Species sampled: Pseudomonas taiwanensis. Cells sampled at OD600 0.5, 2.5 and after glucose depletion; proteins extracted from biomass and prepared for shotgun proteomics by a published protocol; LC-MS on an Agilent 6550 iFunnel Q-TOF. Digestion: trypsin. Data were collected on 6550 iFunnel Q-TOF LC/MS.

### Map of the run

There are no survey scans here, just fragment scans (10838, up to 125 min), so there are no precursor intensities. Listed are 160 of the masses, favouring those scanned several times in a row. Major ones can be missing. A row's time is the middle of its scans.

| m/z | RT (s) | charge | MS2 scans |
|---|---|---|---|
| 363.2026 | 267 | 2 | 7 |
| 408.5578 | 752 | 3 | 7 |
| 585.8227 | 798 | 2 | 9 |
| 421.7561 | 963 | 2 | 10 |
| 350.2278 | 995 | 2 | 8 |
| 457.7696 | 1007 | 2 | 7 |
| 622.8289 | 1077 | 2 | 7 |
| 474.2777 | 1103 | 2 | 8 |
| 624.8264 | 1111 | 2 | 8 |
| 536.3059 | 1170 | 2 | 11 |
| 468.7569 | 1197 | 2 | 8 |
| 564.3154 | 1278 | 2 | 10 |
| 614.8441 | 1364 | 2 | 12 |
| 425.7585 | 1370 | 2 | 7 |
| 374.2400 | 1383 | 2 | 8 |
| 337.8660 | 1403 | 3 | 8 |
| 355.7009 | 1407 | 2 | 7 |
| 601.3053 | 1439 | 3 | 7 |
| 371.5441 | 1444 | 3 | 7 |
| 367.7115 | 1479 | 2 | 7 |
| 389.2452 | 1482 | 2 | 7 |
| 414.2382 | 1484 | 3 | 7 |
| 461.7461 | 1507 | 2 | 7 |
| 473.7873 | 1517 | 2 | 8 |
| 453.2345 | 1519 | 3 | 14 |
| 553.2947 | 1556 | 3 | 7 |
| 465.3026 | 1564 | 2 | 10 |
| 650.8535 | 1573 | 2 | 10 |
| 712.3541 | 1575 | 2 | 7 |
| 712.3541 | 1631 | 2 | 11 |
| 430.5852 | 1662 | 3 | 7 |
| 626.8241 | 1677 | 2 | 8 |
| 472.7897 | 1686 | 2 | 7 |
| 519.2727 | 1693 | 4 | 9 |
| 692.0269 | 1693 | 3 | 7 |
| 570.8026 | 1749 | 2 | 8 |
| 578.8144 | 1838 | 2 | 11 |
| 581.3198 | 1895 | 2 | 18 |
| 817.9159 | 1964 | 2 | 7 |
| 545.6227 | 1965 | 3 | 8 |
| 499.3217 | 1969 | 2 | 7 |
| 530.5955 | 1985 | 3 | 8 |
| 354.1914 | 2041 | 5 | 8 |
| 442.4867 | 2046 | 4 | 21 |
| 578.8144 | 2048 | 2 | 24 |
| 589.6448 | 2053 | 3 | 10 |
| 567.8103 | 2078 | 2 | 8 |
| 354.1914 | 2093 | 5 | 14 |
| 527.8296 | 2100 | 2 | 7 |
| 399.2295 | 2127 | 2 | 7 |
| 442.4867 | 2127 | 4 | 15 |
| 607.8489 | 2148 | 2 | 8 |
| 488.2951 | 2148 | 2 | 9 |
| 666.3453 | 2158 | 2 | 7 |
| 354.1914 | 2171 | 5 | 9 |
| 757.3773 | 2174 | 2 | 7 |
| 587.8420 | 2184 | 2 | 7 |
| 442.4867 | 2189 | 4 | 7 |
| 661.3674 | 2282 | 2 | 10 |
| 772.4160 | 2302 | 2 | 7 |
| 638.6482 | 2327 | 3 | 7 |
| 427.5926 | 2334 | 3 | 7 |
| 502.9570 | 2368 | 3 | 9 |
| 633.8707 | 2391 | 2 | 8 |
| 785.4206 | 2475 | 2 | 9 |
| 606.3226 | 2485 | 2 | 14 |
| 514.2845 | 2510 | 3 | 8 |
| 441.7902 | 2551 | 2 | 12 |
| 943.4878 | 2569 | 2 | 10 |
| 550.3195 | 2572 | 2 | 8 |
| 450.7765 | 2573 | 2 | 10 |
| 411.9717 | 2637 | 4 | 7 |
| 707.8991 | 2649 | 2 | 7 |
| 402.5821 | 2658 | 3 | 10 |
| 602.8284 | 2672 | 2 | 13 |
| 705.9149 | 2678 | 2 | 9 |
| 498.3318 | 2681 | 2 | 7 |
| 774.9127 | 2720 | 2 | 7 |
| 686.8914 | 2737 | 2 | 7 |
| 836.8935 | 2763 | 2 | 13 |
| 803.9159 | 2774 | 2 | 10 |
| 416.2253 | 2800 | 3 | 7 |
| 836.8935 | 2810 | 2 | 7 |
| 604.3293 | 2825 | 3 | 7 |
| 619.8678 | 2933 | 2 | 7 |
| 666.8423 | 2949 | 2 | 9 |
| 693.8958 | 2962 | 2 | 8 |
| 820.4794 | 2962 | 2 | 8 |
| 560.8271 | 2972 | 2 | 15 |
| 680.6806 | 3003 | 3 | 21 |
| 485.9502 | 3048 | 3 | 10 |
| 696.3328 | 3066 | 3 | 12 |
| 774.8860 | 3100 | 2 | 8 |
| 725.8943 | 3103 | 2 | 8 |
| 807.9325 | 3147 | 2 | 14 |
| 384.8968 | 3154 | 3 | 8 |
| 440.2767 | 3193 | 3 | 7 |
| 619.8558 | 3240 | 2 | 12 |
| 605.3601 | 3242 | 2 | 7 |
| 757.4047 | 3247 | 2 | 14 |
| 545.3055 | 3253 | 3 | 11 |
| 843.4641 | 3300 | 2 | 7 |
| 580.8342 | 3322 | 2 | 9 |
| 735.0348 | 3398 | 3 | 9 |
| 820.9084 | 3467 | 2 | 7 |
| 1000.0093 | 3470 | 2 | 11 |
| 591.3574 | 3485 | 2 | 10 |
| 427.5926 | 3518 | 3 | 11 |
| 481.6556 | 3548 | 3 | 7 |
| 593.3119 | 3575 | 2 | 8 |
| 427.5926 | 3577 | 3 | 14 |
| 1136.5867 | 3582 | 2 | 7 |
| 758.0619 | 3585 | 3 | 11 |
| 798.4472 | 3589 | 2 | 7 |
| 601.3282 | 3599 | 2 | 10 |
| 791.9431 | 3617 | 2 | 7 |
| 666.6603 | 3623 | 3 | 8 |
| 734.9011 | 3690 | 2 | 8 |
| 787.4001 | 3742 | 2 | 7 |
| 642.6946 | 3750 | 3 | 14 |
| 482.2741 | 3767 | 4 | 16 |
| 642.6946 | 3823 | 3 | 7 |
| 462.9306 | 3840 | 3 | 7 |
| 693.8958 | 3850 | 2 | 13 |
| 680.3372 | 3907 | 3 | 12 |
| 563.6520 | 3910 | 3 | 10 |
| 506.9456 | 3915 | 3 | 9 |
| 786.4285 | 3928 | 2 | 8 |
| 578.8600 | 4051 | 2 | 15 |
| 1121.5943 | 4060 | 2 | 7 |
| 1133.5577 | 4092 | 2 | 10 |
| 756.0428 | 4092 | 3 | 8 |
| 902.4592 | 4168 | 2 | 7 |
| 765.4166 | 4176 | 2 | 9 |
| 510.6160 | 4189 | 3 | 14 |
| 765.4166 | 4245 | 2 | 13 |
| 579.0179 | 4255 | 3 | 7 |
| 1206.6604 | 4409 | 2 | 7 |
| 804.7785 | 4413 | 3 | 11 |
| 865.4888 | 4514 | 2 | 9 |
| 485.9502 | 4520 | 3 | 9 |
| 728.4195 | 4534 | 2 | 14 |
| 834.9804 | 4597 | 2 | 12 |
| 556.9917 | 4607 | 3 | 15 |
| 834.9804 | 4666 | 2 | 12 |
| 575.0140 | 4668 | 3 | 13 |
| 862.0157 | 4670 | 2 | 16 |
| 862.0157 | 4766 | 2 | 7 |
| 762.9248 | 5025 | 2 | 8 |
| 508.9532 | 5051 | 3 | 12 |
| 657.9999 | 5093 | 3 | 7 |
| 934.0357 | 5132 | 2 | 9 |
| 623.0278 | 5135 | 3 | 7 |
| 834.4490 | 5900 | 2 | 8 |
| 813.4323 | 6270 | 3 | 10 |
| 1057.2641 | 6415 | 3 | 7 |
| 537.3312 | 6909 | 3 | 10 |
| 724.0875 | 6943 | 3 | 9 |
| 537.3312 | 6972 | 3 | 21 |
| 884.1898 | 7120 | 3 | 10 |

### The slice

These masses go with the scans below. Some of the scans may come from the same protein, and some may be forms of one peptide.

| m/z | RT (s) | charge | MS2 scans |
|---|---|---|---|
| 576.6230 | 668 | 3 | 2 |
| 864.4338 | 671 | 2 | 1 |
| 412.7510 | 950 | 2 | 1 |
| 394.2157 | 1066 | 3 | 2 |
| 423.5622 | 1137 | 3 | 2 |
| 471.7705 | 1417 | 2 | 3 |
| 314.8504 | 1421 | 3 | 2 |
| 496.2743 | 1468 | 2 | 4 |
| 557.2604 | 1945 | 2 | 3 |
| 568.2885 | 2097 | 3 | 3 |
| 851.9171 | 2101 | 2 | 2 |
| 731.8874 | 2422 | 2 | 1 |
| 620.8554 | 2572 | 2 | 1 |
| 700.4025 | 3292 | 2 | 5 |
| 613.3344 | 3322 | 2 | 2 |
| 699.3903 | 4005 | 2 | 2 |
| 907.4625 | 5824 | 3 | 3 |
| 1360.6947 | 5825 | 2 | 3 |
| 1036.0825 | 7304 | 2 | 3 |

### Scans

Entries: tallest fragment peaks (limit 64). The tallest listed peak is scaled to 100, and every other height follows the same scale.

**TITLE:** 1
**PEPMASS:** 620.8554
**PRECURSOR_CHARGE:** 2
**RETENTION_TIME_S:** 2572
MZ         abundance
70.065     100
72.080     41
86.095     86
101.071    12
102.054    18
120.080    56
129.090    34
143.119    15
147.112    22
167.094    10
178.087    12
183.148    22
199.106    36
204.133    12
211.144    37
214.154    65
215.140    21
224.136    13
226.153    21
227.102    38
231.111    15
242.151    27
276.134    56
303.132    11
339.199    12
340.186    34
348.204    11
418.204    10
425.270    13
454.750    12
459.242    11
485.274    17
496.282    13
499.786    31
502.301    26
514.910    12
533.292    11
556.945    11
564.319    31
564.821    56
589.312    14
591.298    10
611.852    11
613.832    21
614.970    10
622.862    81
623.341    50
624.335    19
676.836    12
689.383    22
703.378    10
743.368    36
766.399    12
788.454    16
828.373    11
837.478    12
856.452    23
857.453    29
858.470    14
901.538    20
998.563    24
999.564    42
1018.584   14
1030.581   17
Fragment ions: [(70.065, "immonium P"), (72.080, "immonium V"), (86.095, "immonium L/I"), (102.054, "immonium E"), (147.112, "y(1)"), (183.148, "a(2)"), (204.133, "y(2)"), (211.144, "b(2)"), (340.186, "b(3)"), (533.292, "y(5)"), (564.319, "y(11)(2+)"), (611.852, "parent-H2O(2+)"), (689.383, "y(7)"), (788.454, "y(8)"), (837.478, "b(8)"), (901.538, "y(9)"), (1030.581, "y(10)")]
Sequence: LPEIVGVELSGK (near certain, 99%)
Protein: aconitate hydratase (acnD, A0ABR6V8L4)

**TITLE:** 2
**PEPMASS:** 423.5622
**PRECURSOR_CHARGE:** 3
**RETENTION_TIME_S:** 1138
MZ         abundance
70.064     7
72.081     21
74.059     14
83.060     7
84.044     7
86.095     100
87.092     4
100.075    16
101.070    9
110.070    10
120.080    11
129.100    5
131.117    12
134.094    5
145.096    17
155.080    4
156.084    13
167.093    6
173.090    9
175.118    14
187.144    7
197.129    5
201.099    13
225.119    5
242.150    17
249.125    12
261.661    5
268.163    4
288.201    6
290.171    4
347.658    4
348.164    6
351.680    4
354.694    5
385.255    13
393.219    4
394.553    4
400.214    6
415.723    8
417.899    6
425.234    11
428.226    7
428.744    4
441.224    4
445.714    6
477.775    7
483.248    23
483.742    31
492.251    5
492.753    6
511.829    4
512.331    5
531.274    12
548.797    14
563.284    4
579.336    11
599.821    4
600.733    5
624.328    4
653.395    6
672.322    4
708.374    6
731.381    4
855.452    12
Fragment ions: [(70.064, "immonium P"), (74.059, "immonium T"), (84.044, "immonium E-H2O"), (86.095, "immonium L/I"), (101.070, "immonium Q"), (110.070, "immonium H"), (120.080, "immonium F"), (145.096, "a(2)"), (155.080, "b(2)-H2O"), (173.090, "b(2)"), (175.118, "y(1)"), (242.150, "internal LQ"), (261.661, "y(4)(2+)"), (268.163, "b(3)-H2O"), (288.201, "y(2)"), (290.171, "y(5)(2+)"), (354.694, "y(6)(2+)"), (385.255, "y(3)"), (428.226, "y(7)(2+)"), (483.248, "y(8)-H2O(2+)"), (483.742, "y(8)-NH3(2+)"), (492.251, "y(8)(2+)"), (548.797, "y(9)(2+)"), (579.336, "y(5)"), (672.322, "b(6)-H2O"), (708.374, "y(6)"), (855.452, "y(7)")]
Sequence: ATLQFEGHPIR (near certain, 99%)
Protein: oxoglutarate dehydrogenase (succinyl-transferring) (HU747_00170, A0ABR6V0K2)

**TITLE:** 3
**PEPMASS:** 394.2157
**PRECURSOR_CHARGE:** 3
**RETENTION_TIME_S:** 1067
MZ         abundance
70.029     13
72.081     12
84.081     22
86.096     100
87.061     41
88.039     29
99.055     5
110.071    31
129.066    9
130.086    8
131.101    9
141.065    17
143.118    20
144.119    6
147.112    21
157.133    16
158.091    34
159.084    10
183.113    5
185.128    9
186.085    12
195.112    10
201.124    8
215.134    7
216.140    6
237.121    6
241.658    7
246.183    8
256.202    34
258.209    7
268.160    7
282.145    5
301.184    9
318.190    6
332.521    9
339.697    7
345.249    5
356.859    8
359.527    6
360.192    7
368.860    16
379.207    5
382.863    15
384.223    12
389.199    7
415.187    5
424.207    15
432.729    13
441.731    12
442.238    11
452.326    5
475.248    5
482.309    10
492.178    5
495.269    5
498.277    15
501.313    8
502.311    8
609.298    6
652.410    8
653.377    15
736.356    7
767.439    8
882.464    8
Fragment ions: [(72.081, "immonium V"), (84.081, "immonium K-NH3"), (86.096, "immonium L/I"), (88.039, "immonium D"), (110.071, "immonium H"), (130.086, "y(1)-NH3"), (147.112, "y(1)"), (157.133, "internal AL-CO"), (158.091, "a(2)"), (185.128, "internal AL"), (186.085, "b(2)"), (241.658, "y(4)(2+)"), (246.183, "y(2)"), (282.145, "b(3)-NH3"), (332.521, "y(9)(3+)"), (345.249, "y(3)"), (384.223, "y(7)(2+)"), (432.729, "y(8)-H2O(2+)"), (441.731, "y(8)(2+)"), (482.309, "y(4)"), (498.277, "y(9)(2+)"), (652.410, "y(6)"), (767.439, "y(7)"), (882.464, "y(8)")]
Sequence: NALDN[Deamidated]GLHVVK (near certain, 99%)
Protein: oxoglutarate dehydrogenase (succinyl-transferring) (HU747_00170, A0ABR6V0K2)

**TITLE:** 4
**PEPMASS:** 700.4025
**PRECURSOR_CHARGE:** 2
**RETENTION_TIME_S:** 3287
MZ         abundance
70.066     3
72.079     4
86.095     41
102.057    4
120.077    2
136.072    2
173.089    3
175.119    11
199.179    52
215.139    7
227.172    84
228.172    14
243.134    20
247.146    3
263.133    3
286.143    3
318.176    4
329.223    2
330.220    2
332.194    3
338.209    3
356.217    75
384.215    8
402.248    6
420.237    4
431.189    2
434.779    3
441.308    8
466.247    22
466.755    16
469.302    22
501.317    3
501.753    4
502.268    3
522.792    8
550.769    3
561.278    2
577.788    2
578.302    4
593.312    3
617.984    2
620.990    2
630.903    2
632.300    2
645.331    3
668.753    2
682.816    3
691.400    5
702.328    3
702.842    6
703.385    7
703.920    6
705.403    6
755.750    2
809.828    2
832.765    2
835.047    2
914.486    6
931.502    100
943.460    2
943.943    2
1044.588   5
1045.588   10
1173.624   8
Fragment ions: [(70.066, "immonium P"), (72.079, "immonium V"), (86.095, "immonium L/I"), (175.119, "y(1)"), (199.179, "a(2)"), (215.139, "internal LE-CO"), (227.172, "b(2)"), (243.134, "internal LE"), (247.146, "internal FV"), (338.209, "b(3)-H2O"), (356.217, "b(3)"), (402.248, "y(3)"), (431.189, "internal PEGF"), (441.308, "a(4)"), (466.247, "y(8)(2+)"), (469.302, "b(4)"), (501.317, "y(4)"), (522.792, "y(9)(2+)"), (578.302, "y(10)-H2O(2+)"), (691.400, "parent-H2O(2+)"), (705.403, "y(6)"), (914.486, "y(8)-NH3"), (931.502, "y(8)"), (1044.588, "y(9)"), (1173.624, "y(10)")]
Sequence: LLELPEGFVVQR (very likely, 90%)
Protein: oxoglutarate dehydrogenase (succinyl-transferring) (HU747_00170, A0ABR6V0K2)

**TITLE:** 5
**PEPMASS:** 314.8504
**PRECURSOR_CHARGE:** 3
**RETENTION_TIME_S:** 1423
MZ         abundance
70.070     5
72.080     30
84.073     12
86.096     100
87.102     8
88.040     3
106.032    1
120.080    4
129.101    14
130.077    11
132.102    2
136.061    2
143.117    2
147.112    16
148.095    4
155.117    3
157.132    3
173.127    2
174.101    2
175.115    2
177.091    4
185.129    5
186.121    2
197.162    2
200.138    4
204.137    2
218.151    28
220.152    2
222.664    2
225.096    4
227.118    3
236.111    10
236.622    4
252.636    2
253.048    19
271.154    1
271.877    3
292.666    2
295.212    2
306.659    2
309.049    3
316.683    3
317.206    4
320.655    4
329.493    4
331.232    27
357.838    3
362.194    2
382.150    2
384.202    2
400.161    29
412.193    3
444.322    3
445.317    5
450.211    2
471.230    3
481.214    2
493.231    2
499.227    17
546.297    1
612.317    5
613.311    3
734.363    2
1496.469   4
Fragment ions: [(72.080, "immonium V"), (86.096, "immonium L/I"), (88.040, "a(1)"), (120.080, "immonium F"), (129.101, "y(1)-H2O"), (147.112, "y(1)"), (157.132, "internal LA-CO"), (185.129, "internal LA"), (200.138, "y(2)-H2O"), (218.151, "y(2)"), (222.664, "y(4)(2+)"), (225.096, "a(2)"), (306.659, "b(5)(2+)"), (331.232, "y(3)"), (382.150, "b(3)-H2O"), (384.202, "internal HFV"), (400.161, "b(3)"), (444.322, "y(4)"), (481.214, "b(4)-H2O"), (499.227, "b(4)"), (612.317, "b(5)")]
Sequence: DHFVLLAK (near certain, 99%)
Protein: oxoglutarate dehydrogenase (succinyl-transferring) (HU747_00170, A0ABR6V0K2)

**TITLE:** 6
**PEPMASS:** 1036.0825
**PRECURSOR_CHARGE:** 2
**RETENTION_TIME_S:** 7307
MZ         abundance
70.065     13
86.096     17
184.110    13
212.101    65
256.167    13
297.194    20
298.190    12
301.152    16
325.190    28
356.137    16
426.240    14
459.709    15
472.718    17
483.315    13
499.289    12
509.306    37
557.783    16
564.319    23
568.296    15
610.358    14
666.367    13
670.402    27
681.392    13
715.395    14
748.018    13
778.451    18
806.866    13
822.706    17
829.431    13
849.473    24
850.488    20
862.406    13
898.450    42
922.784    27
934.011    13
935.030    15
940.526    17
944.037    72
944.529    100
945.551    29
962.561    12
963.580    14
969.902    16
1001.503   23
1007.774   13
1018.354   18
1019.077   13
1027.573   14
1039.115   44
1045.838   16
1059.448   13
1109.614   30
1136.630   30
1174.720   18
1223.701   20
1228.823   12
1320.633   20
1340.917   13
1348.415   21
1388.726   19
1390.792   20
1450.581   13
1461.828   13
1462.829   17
Fragment ions: [(70.065, "immonium P"), (86.096, "immonium L/I"), (509.306, "b(5)"), (564.319, "y(4)"), (610.358, "b(6)"), (681.392, "b(7)"), (778.451, "y(6)"), (849.473, "y(7)"), (935.030, "y(17)-H2O(2+)"), (944.037, "y(17)(2+)"), (945.551, "y(8)-NH3"), (962.561, "y(8)"), (1027.573, "parent-NH3(2+)"), (1109.614, "b(11)"), (1174.720, "y(10)"), (1390.792, "y(12)"), (1461.828, "y(13)"), (1462.829, "y(13) M+1")]
Sequence: LAPNITATDLVLALTEFLR (near certain, 99%)
Protein: aconitate hydratase (acnD, A0ABR6V8L4)

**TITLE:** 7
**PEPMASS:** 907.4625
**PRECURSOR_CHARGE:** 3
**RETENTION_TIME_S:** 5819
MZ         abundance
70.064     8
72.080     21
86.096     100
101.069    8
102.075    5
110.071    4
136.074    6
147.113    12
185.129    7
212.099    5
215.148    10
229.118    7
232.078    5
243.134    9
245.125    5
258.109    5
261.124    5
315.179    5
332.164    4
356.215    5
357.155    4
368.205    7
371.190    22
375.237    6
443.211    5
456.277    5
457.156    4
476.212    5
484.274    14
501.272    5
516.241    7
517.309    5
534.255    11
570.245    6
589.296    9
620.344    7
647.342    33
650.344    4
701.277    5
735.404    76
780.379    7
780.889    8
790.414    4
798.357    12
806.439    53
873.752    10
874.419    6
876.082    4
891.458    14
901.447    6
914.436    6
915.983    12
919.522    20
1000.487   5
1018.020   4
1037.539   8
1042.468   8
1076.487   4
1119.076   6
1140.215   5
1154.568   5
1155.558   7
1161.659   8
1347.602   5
Fragment ions: [(70.064, "immonium P"), (72.080, "immonium V"), (86.096, "immonium L/I"), (101.069, "immonium Q"), (136.074, "immonium Y"), (147.113, "y(1)"), (185.129, "internal LA"), (229.118, "internal DL"), (243.134, "b(2)"), (258.109, "internal EQ"), (261.124, "internal YP"), (356.215, "internal EIL"), (368.205, "y(6)(2+)"), (371.190, "b(3)"), (443.211, "internal DDLV"), (457.156, "internal PEDD"), (476.212, "internal PYTN"), (484.274, "b(4)"), (534.255, "internal EQLY"), (589.296, "internal PYTNL"), (620.344, "y(5)-H2O"), (647.342, "b(5)"), (701.277, "internal PFPEDD"), (735.404, "y(6)"), (806.439, "y(7)"), (874.419, "b(7)-NH3"), (891.458, "b(7)"), (919.522, "y(8)"), (1037.539, "y(18)(2+)"), (1119.076, "y(19)(2+)"), (1161.659, "y(10)"), (1347.602, "b(11)")]
Sequence: IEQLYPFPEDDLVEILAPYTNLK (near certain, 99%)
Protein: oxoglutarate dehydrogenase (succinyl-transferring) (HU747_00170, A0ABR6V0K2)

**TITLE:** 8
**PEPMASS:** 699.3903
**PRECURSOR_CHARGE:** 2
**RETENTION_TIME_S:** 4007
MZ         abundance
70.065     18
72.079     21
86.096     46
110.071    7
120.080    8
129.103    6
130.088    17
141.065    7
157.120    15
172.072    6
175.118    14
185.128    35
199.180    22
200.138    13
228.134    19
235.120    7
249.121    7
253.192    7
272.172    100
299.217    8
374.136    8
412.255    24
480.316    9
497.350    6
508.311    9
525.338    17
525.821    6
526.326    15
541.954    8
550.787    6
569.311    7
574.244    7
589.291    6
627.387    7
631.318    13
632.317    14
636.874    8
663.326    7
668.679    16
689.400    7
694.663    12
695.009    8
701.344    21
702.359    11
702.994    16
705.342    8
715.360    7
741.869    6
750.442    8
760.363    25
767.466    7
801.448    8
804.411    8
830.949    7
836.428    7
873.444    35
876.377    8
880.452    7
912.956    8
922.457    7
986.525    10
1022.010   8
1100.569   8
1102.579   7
Fragment ions: [(70.065, "immonium P"), (86.096, "immonium L/I"), (120.080, "immonium F"), (175.118, "y(1)"), (185.128, "b(2)"), (200.138, "internal LN-CO"), (228.134, "internal LN"), (272.172, "y(2)"), (412.255, "b(4)"), (508.311, "b(5)-NH3"), (525.338, "b(5)"), (550.787, "y(9)(2+)"), (631.318, "y(5)"), (750.442, "b(7)-NH3"), (760.363, "y(6)"), (767.466, "b(7)"), (873.444, "y(7)"), (986.525, "y(8)"), (1100.569, "y(9)")]
Sequence: AILNILEFPDPR (near certain, 99%)
Protein: Peptide deformylase (def, A0ABR6V6E3)

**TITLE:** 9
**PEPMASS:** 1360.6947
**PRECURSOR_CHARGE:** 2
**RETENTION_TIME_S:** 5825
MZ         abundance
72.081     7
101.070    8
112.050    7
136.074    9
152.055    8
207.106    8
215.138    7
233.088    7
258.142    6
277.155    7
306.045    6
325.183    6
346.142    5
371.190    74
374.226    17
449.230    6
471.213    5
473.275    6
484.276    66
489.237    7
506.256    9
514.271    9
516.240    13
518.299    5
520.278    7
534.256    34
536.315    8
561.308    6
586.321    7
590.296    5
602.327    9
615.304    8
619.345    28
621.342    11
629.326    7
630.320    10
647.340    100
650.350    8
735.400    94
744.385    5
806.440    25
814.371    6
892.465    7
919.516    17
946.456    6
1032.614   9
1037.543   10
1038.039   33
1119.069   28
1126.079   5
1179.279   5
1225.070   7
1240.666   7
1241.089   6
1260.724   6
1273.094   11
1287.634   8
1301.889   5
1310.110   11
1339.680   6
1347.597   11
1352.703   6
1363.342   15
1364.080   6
Same neutral mass as scan 7, in a different charge state and at about the same time. Recurring here: that scan's b(4), b(5), b(11), y(6), y(7), y(8), y(18)(2+) and y(19)(2+).
Fragment ions: [(72.081, "immonium V"), (101.070, "immonium Q"), (136.074, "immonium Y"), (215.138, "a(2)"), (277.155, "internal LY"), (371.190, "b(3)"), (484.276, "b(4)"), (534.256, "internal EQLY"), (619.345, "a(5)"), (629.326, "b(5)-H2O"), (630.320, "b(5)-NH3"), (647.340, "b(5)"), (735.400, "y(6)"), (744.385, "b(6)"), (806.440, "y(7)"), (919.516, "y(8)"), (1032.614, "y(9)"), (1037.543, "y(18)(2+)"), (1119.069, "y(19)(2+)"), (1260.724, "y(11)"), (1347.597, "b(11)")]
Sequence: IEQLYPFPEDDLVEILAPYTNLK (very likely, 90%)
Protein: oxoglutarate dehydrogenase (succinyl-transferring) (HU747_00170, A0ABR6V0K2)

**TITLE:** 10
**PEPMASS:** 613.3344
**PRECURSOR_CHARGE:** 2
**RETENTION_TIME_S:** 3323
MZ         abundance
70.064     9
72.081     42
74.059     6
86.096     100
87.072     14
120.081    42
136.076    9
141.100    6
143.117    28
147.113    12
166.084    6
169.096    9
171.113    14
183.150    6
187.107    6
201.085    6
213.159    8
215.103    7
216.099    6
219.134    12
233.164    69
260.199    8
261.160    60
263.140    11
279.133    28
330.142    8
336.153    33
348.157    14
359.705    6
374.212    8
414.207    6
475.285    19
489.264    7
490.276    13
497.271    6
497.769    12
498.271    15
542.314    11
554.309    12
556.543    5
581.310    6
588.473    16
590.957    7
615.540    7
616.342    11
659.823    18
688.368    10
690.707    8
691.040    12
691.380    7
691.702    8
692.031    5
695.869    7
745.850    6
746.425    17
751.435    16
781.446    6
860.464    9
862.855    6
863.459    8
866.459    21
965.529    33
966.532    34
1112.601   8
Fragment ions: [(72.081, "immonium V"), (86.096, "immonium L/I"), (120.081, "immonium F"), (136.076, "immonium Y"), (147.113, "y(1)"), (187.107, "internal VD-CO"), (215.103, "internal VD"), (216.099, "internal SQ"), (233.164, "a(2)"), (260.199, "y(2)"), (261.160, "b(2)"), (475.285, "y(4)"), (751.435, "y(6)"), (866.459, "y(7)"), (965.529, "y(8)"), (966.532, "y(8) M+1"), (1112.601, "y(9)")]
Sequence: LFVDYLSQLK (very likely, 90%)
Protein: Peptide deformylase (def, A0ABR6V6E3)

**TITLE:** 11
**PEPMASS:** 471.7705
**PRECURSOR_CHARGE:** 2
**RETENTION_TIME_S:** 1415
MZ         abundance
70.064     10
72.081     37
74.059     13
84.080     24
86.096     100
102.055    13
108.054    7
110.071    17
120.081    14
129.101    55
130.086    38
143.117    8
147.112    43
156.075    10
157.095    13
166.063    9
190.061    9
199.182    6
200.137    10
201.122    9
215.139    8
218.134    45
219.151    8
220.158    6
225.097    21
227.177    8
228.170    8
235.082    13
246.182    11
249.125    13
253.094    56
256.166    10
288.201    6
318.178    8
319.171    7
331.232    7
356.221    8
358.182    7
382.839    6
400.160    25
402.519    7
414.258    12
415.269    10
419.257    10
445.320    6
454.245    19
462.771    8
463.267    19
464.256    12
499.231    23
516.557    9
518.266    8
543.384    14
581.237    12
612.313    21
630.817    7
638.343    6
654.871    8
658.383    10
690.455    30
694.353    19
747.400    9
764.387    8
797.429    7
Same neutral mass as scan 5, at another charge and at about the same time. Recurring here: that scan's b(3), b(4), b(5), y(1) and y(3).
Fragment ions: [(72.081, "immonium V"), (84.080, "immonium K-NH3"), (86.096, "immonium L/I"), (110.071, "immonium H"), (120.081, "immonium F"), (129.101, "y(1)-H2O"), (130.086, "y(1)-NH3"), (147.112, "y(1)"), (200.137, "y(2)-H2O"), (201.122, "y(2)-NH3"), (225.097, "a(2)"), (227.177, "internal LL"), (235.082, "b(2)-H2O"), (253.094, "b(2)"), (331.232, "y(3)"), (400.160, "b(3)"), (414.258, "y(7)(2+)"), (462.771, "parent-H2O(2+)"), (499.231, "b(4)"), (543.384, "y(5)"), (612.313, "b(5)"), (690.455, "y(6)")]
Sequence: DHFVLLAK (near certain, 99%)
Protein: oxoglutarate dehydrogenase (succinyl-transferring) (HU747_00170, A0ABR6V0K2)

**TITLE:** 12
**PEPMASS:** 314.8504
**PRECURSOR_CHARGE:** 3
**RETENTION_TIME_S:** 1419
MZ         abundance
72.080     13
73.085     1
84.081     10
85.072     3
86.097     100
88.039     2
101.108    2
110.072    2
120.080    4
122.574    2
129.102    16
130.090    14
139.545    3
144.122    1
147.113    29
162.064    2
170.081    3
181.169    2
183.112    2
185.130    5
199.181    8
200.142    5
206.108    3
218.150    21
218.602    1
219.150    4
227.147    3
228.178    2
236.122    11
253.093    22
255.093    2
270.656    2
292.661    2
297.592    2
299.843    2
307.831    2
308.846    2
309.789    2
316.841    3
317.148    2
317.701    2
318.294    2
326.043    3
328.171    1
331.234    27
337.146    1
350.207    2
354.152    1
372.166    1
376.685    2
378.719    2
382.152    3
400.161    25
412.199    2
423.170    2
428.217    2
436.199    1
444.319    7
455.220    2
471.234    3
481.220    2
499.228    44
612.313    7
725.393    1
The same precursor as scan 5 and at about the same time. Shared peaks include that scan's b(3), b(4), b(5), y(1), y(2), y(3) and y(4).
Fragment ions: [(72.080, "immonium V"), (84.081, "immonium K-NH3"), (86.097, "immonium L/I"), (88.039, "a(1)"), (101.108, "immonium K"), (110.072, "immonium H"), (120.080, "immonium F"), (129.102, "y(1)-H2O"), (147.113, "y(1)"), (218.150, "y(2)"), (253.093, "b(2)"), (308.846, "parent-H2O(3+)"), (331.234, "y(3)"), (372.166, "a(3)"), (382.152, "b(3)-H2O"), (400.161, "b(3)"), (444.319, "y(4)"), (471.234, "a(4)"), (481.220, "b(4)-H2O"), (499.228, "b(4)"), (612.313, "b(5)"), (725.393, "b(6)")]
Sequence: DHFVLLAK (near certain, 99%)
Protein: oxoglutarate dehydrogenase (succinyl-transferring) (HU747_00170, A0ABR6V0K2)

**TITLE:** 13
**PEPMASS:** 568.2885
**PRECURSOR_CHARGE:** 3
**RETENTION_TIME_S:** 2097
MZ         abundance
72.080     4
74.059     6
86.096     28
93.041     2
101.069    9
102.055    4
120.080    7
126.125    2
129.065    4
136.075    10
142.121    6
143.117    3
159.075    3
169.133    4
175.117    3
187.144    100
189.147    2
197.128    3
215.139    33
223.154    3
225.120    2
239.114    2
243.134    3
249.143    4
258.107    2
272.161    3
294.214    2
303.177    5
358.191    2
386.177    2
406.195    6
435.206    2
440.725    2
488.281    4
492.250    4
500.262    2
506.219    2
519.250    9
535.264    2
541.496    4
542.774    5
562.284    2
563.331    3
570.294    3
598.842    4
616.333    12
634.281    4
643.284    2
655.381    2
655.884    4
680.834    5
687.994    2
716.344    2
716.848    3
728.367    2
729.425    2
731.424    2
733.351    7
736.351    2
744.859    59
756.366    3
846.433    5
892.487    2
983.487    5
Fragment ions: [(72.080, "immonium V"), (74.059, "a(1)"), (86.096, "immonium L/I"), (102.055, "immonium E"), (120.080, "immonium F"), (129.065, "internal GA"), (175.117, "y(1)"), (187.144, "a(2)"), (197.128, "b(2)-H2O"), (215.139, "b(2)"), (239.114, "internal TH"), (258.107, "internal EQ"), (272.161, "b(3)"), (303.177, "y(2)"), (492.250, "y(8)(2+)"), (519.250, "y(4)"), (542.774, "y(9)(2+)"), (562.284, "parent-H2O(3+)"), (634.281, "y(5)"), (680.834, "y(11)(2+)"), (716.344, "y(12)(2+)"), (716.848, "y(12)(2+) M+1"), (733.351, "y(6)"), (736.351, "y(13)-NH3(2+)"), (744.859, "y(13)(2+)"), (756.366, "b(14)-NH3(2+)"), (846.433, "y(7)"), (983.487, "y(8)")]
Sequence: TIGAEFTHIVDSEQR (very likely, 90%)
Protein: oxoglutarate dehydrogenase (succinyl-transferring) (HU747_00170, A0ABR6V0K2)
Another precursor seems to contribute: ELYLGAVVDR/2 at m/z 567.81, with b(2) 243.134, b(3) 406.195, y(4) 488.281, y(7) 729.425, y(8) 892.487

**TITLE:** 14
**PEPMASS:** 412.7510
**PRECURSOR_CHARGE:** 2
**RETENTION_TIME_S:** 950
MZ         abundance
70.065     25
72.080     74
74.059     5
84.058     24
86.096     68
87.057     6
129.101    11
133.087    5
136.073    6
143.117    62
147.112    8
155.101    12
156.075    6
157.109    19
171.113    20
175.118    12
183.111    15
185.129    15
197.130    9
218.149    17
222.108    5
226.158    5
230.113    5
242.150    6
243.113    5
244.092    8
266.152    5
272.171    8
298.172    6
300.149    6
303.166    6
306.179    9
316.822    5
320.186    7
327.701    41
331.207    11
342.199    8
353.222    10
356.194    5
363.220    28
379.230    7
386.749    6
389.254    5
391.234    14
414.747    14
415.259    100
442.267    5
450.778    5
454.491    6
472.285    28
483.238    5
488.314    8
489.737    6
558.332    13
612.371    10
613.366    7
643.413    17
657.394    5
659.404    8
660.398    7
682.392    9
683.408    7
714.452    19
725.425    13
Fragment ions: -
Sequence: unknown

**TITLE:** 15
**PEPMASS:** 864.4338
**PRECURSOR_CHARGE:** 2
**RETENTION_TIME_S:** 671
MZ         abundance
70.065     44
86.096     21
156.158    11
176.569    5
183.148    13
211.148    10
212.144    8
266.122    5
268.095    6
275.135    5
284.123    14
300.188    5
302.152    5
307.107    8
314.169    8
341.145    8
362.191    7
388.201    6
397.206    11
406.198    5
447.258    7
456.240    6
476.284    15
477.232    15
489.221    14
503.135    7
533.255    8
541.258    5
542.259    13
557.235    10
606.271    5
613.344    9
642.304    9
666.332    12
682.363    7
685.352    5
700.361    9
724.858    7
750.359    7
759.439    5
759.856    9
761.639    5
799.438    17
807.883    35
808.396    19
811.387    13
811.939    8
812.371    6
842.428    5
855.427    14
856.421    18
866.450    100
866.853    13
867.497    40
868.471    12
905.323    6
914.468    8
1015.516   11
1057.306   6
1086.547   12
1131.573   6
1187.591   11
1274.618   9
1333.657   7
Fragment ions: [(70.065, "immonium P"), (86.096, "immonium L/I"), (183.148, "a(2)"), (211.148, "b(2)"), (284.123, "internal PAD"), (341.145, "internal PADG"), (397.206, "b(4)"), (476.284, "y(4)"), (541.258, "b(6)"), (613.344, "y(5)"), (642.304, "b(7)"), (666.332, "y(13)(2+)"), (682.363, "y(6)-H2O"), (700.361, "y(6)"), (750.359, "y(15)-H2O(2+)"), (799.438, "y(7)"), (807.883, "y(16)(2+)"), (855.427, "parent-H2O(2+)"), (914.468, "y(8)"), (1015.516, "y(9)"), (1086.547, "y(10)"), (1187.591, "y(11)"), (1274.618, "y(12)")]
Sequence: LPADGSTATDVSHSTIR (very likely, 90%)
Protein: oxoglutarate dehydrogenase (succinyl-transferring) (HU747_00170, A0ABR6V0K2)

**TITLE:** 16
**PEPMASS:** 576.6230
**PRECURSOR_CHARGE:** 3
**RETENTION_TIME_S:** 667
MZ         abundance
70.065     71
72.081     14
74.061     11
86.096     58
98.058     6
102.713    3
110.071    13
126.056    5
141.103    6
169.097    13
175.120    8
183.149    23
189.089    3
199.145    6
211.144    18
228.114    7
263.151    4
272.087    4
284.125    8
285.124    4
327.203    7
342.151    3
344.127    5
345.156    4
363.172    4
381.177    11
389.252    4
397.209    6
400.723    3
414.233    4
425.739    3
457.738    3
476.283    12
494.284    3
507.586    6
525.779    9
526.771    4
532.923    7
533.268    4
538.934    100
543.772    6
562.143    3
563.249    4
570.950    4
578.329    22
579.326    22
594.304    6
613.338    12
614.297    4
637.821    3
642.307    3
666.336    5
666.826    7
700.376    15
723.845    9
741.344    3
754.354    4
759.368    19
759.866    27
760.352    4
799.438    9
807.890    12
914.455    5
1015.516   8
Same neutral mass as scan 15, in a different charge state and at about the same time. The peaks in common include scan 15's y(4), y(5), y(6), y(7), y(8), y(9), y(13)(2+) and y(16)(2+).
Fragment ions: [(70.065, "immonium P"), (72.081, "immonium V"), (74.061, "immonium T"), (86.096, "immonium L/I"), (110.071, "immonium H"), (141.103, "internal PA-CO"), (169.097, "internal PA"), (175.120, "y(1)"), (183.149, "a(2)"), (189.089, "internal ST"), (211.144, "b(2)"), (284.125, "internal PAD"), (389.252, "y(3)"), (397.209, "b(4)"), (457.738, "y(8)(2+)"), (476.283, "y(4)"), (543.772, "y(10)(2+)"), (570.950, "parent-NH3(3+)"), (594.304, "y(11)(2+)"), (613.338, "y(5)"), (637.821, "y(12)(2+)"), (642.307, "b(7)"), (666.336, "y(13)(2+)"), (700.376, "y(6)"), (723.845, "y(14)(2+)"), (759.368, "y(15)(2+)"), (759.866, "y(15)(2+) M+1"), (799.438, "y(7)"), (807.890, "y(16)(2+)"), (914.455, "y(8)"), (1015.516, "y(9)")]
Sequence: LPADGSTATDVSHSTIR (near certain, 99%)
Protein: oxoglutarate dehydrogenase (succinyl-transferring) (HU747_00170, A0ABR6V0K2)

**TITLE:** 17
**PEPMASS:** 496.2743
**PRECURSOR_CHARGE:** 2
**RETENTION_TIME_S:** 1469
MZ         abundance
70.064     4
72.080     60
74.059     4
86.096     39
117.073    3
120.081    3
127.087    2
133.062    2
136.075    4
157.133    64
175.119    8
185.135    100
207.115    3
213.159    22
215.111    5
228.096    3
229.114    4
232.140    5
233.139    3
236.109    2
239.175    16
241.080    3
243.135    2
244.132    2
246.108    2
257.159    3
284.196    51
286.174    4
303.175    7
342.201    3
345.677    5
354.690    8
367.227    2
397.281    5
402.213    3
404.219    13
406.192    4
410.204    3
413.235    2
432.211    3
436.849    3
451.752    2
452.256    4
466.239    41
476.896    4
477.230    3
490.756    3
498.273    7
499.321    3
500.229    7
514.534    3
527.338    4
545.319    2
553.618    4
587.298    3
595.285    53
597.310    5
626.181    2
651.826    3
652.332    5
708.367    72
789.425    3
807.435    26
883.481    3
Fragment ions: [(72.080, "immonium V"), (86.096, "immonium L/I"), (136.075, "immonium Y"), (157.133, "a(2)"), (175.119, "y(1)"), (213.159, "internal LV"), (215.111, "y(2)-NH3"), (232.140, "y(2)"), (243.135, "internal LE"), (284.196, "b(3)"), (303.175, "y(3)"), (342.201, "internal VLE"), (345.677, "y(6)-H2O(2+)"), (354.690, "y(6)(2+)"), (397.281, "b(4)"), (404.219, "y(7)(2+)"), (451.752, "y(8)-H2O(2+)"), (452.256, "y(8)-NH3(2+)"), (466.239, "y(4)"), (477.230, "internal LEYA"), (595.285, "y(5)"), (708.367, "y(6)"), (789.425, "y(7)-H2O"), (807.435, "y(7)")]
Sequence: ALVLEYAGR (very likely, 90%)
Protein: oxoglutarate dehydrogenase (succinyl-transferring) (HU747_00170, A0ABR6V0K2)

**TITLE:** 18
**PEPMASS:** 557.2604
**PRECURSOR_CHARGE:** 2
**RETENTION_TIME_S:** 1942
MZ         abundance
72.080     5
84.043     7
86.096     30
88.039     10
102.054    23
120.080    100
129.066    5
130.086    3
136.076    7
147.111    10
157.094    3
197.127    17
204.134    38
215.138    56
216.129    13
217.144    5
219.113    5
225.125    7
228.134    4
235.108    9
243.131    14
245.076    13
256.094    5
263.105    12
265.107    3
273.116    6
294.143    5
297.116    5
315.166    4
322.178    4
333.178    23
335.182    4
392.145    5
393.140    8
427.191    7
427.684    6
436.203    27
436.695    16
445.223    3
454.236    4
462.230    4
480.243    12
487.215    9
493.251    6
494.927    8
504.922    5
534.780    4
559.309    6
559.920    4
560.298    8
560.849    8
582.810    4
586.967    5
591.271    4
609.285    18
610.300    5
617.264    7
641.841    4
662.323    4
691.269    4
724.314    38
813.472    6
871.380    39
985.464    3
Fragment ions: [(84.043, "immonium E-H2O"), (86.096, "immonium L/I"), (88.039, "immonium D"), (102.054, "a(1)"), (120.080, "immonium F"), (130.086, "y(1)-NH3"), (147.111, "y(1)"), (204.134, "y(2)"), (215.138, "a(2)"), (225.125, "b(2)-H2O"), (243.131, "b(2)"), (245.076, "internal DE"), (315.166, "y(3)-H2O"), (333.178, "y(3)"), (392.145, "internal FDE"), (427.191, "y(7)-H2O(2+)"), (427.684, "y(7)-NH3(2+)"), (436.203, "y(7)(2+)"), (462.230, "y(4)-H2O"), (480.243, "y(4)"), (487.215, "b(4)-H2O"), (591.271, "y(5)-H2O"), (609.285, "y(5)"), (724.314, "y(6)"), (871.380, "y(7)")]
Sequence: ELFDEFEGK (very likely, 90%)
Protein: oxoglutarate dehydrogenase (succinyl-transferring) (HU747_00170, A0ABR6V0K2)

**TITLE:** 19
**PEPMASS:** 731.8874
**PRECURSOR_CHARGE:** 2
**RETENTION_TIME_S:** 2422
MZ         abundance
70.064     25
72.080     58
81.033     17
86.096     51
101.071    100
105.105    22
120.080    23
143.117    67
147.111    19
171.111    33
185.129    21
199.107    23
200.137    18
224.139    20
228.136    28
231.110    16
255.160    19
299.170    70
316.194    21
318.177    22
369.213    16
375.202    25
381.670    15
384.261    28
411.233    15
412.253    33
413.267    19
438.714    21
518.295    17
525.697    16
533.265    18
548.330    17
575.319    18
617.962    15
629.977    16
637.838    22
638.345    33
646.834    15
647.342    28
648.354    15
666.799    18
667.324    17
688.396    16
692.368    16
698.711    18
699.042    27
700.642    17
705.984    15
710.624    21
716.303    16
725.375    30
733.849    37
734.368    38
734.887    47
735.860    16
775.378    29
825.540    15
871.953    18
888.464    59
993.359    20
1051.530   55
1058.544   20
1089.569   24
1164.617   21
Fragment ions: [(72.080, "immonium V"), (86.096, "immonium L/I"), (101.071, "immonium Q"), (143.117, "a(2)"), (147.111, "y(1)"), (171.111, "b(2)"), (299.170, "b(3)"), (384.261, "a(4)"), (412.253, "b(4)"), (518.295, "internal QLYL"), (575.319, "b(5)"), (637.838, "y(11)-H2O(2+)"), (638.345, "y(11)-H2O(2+) M+1"), (646.834, "y(11)(2+)"), (688.396, "b(6)"), (775.378, "y(7)"), (888.464, "y(8)"), (1051.530, "y(9)"), (1164.617, "y(10)")]
Sequence: AVQLYLEEAGLEK (near certain, 99%)
Protein: aconitate hydratase (acnD, A0ABR6V8L4)

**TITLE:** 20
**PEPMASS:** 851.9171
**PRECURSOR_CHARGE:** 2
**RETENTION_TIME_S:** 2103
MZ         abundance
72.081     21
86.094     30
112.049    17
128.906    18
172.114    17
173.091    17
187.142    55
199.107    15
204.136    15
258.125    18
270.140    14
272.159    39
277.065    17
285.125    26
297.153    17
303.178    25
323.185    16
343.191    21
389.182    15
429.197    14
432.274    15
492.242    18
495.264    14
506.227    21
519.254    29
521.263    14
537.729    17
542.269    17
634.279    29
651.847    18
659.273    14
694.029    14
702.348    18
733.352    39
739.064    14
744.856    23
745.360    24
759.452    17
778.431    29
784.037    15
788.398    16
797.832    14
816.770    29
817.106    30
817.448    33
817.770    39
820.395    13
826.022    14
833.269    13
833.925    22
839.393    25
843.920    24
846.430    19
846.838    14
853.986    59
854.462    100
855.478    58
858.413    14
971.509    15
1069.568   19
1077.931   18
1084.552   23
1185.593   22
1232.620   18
Same neutral mass as scan 13, at another charge and at about the same time. Shared peaks include scan 13's b(3), y(2), y(4), y(5), y(6), y(7), y(8)(2+) and y(13)(2+).
Fragment ions: [(72.081, "immonium V"), (86.094, "immonium L/I"), (187.142, "a(2)"), (272.159, "b(3)"), (303.178, "y(2)"), (343.191, "b(4)"), (492.242, "y(8)(2+)"), (519.254, "y(4)"), (634.279, "y(5)"), (702.348, "b(7)-H2O"), (733.352, "y(6)"), (744.856, "y(13)(2+)"), (745.360, "y(13)(2+) M+1"), (839.393, "b(8)-H2O"), (846.430, "y(7)"), (1069.568, "b(10)"), (1084.552, "y(9)")]
Sequence: TIGAEFTHIVDSEQR (near certain, 99%)
Protein: oxoglutarate dehydrogenase (succinyl-transferring) (HU747_00170, A0ABR6V0K2)

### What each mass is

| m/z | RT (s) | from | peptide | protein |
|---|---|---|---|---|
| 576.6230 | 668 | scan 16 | LPADGSTATDVSHSTIR | oxoglutarate dehydrogenase (succinyl-transferring) (A0ABR6V0K2) |
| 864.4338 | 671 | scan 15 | LPADGSTATDVSHSTIR | oxoglutarate dehydrogenase (succinyl-transferring) (A0ABR6V0K2) |
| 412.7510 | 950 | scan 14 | unlabelled | - |
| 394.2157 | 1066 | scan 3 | NALDN[Deamidated]GLHVVK | oxoglutarate dehydrogenase (succinyl-transferring) (A0ABR6V0K2) |
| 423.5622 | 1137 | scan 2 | ATLQFEGHPIR | oxoglutarate dehydrogenase (succinyl-transferring) (A0ABR6V0K2) |
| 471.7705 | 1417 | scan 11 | DHFVLLAK | oxoglutarate dehydrogenase (succinyl-transferring) (A0ABR6V0K2) |
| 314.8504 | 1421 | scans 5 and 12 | DHFVLLAK | oxoglutarate dehydrogenase (succinyl-transferring) (A0ABR6V0K2) |
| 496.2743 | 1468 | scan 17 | ALVLEYAGR | oxoglutarate dehydrogenase (succinyl-transferring) (A0ABR6V0K2) |
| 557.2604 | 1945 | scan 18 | ELFDEFEGK | oxoglutarate dehydrogenase (succinyl-transferring) (A0ABR6V0K2) |
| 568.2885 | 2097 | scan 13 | TIGAEFTHIVDSEQR | oxoglutarate dehydrogenase (succinyl-transferring) (A0ABR6V0K2) |
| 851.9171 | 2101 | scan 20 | TIGAEFTHIVDSEQR | oxoglutarate dehydrogenase (succinyl-transferring) (A0ABR6V0K2) |
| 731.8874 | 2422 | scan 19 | AVQLYLEEAGLEK | acnD |
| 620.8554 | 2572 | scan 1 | LPEIVGVELSGK | acnD |
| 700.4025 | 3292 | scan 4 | LLELPEGFVVQR | oxoglutarate dehydrogenase (succinyl-transferring) (A0ABR6V0K2) |
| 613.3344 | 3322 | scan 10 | LFVDYLSQLK | def |
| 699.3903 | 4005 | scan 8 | AILNILEFPDPR | def |
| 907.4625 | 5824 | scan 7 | IEQLYPFPEDDLVEILAPYTNLK | oxoglutarate dehydrogenase (succinyl-transferring) (A0ABR6V0K2) |
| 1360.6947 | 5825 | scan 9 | IEQLYPFPEDDLVEILAPYTNLK | oxoglutarate dehydrogenase (succinyl-transferring) (A0ABR6V0K2) |
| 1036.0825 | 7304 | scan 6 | LAPNITATDLVLALTEFLR | acnD |

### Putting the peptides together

- Scans 1, 6 and 19: 3 peptides of aconitate hydratase (acnD, A0ABR6V8L4). These scans cover residues 234-264 and 446-458 of its 862 residues.
- Scans 2, 3, 4, 5, 7, 9, 11, 12, 13, 15, 16, 17, 18 and 20: 9 peptides of oxoglutarate dehydrogenase (succinyl-transferring) (HU747_00170, A0ABR6V0K2). These scans cover residues 48-72, 171-185, 283-291, 517-527, 569-580, 610-620, 853-875 and 907-915 of its 943 residues.
- Scans 8 and 10: 2 peptides of Peptide deformylase (def, A0ABR6V6E3). These scans cover residues 2-13 and 143-152 of its 168 residues.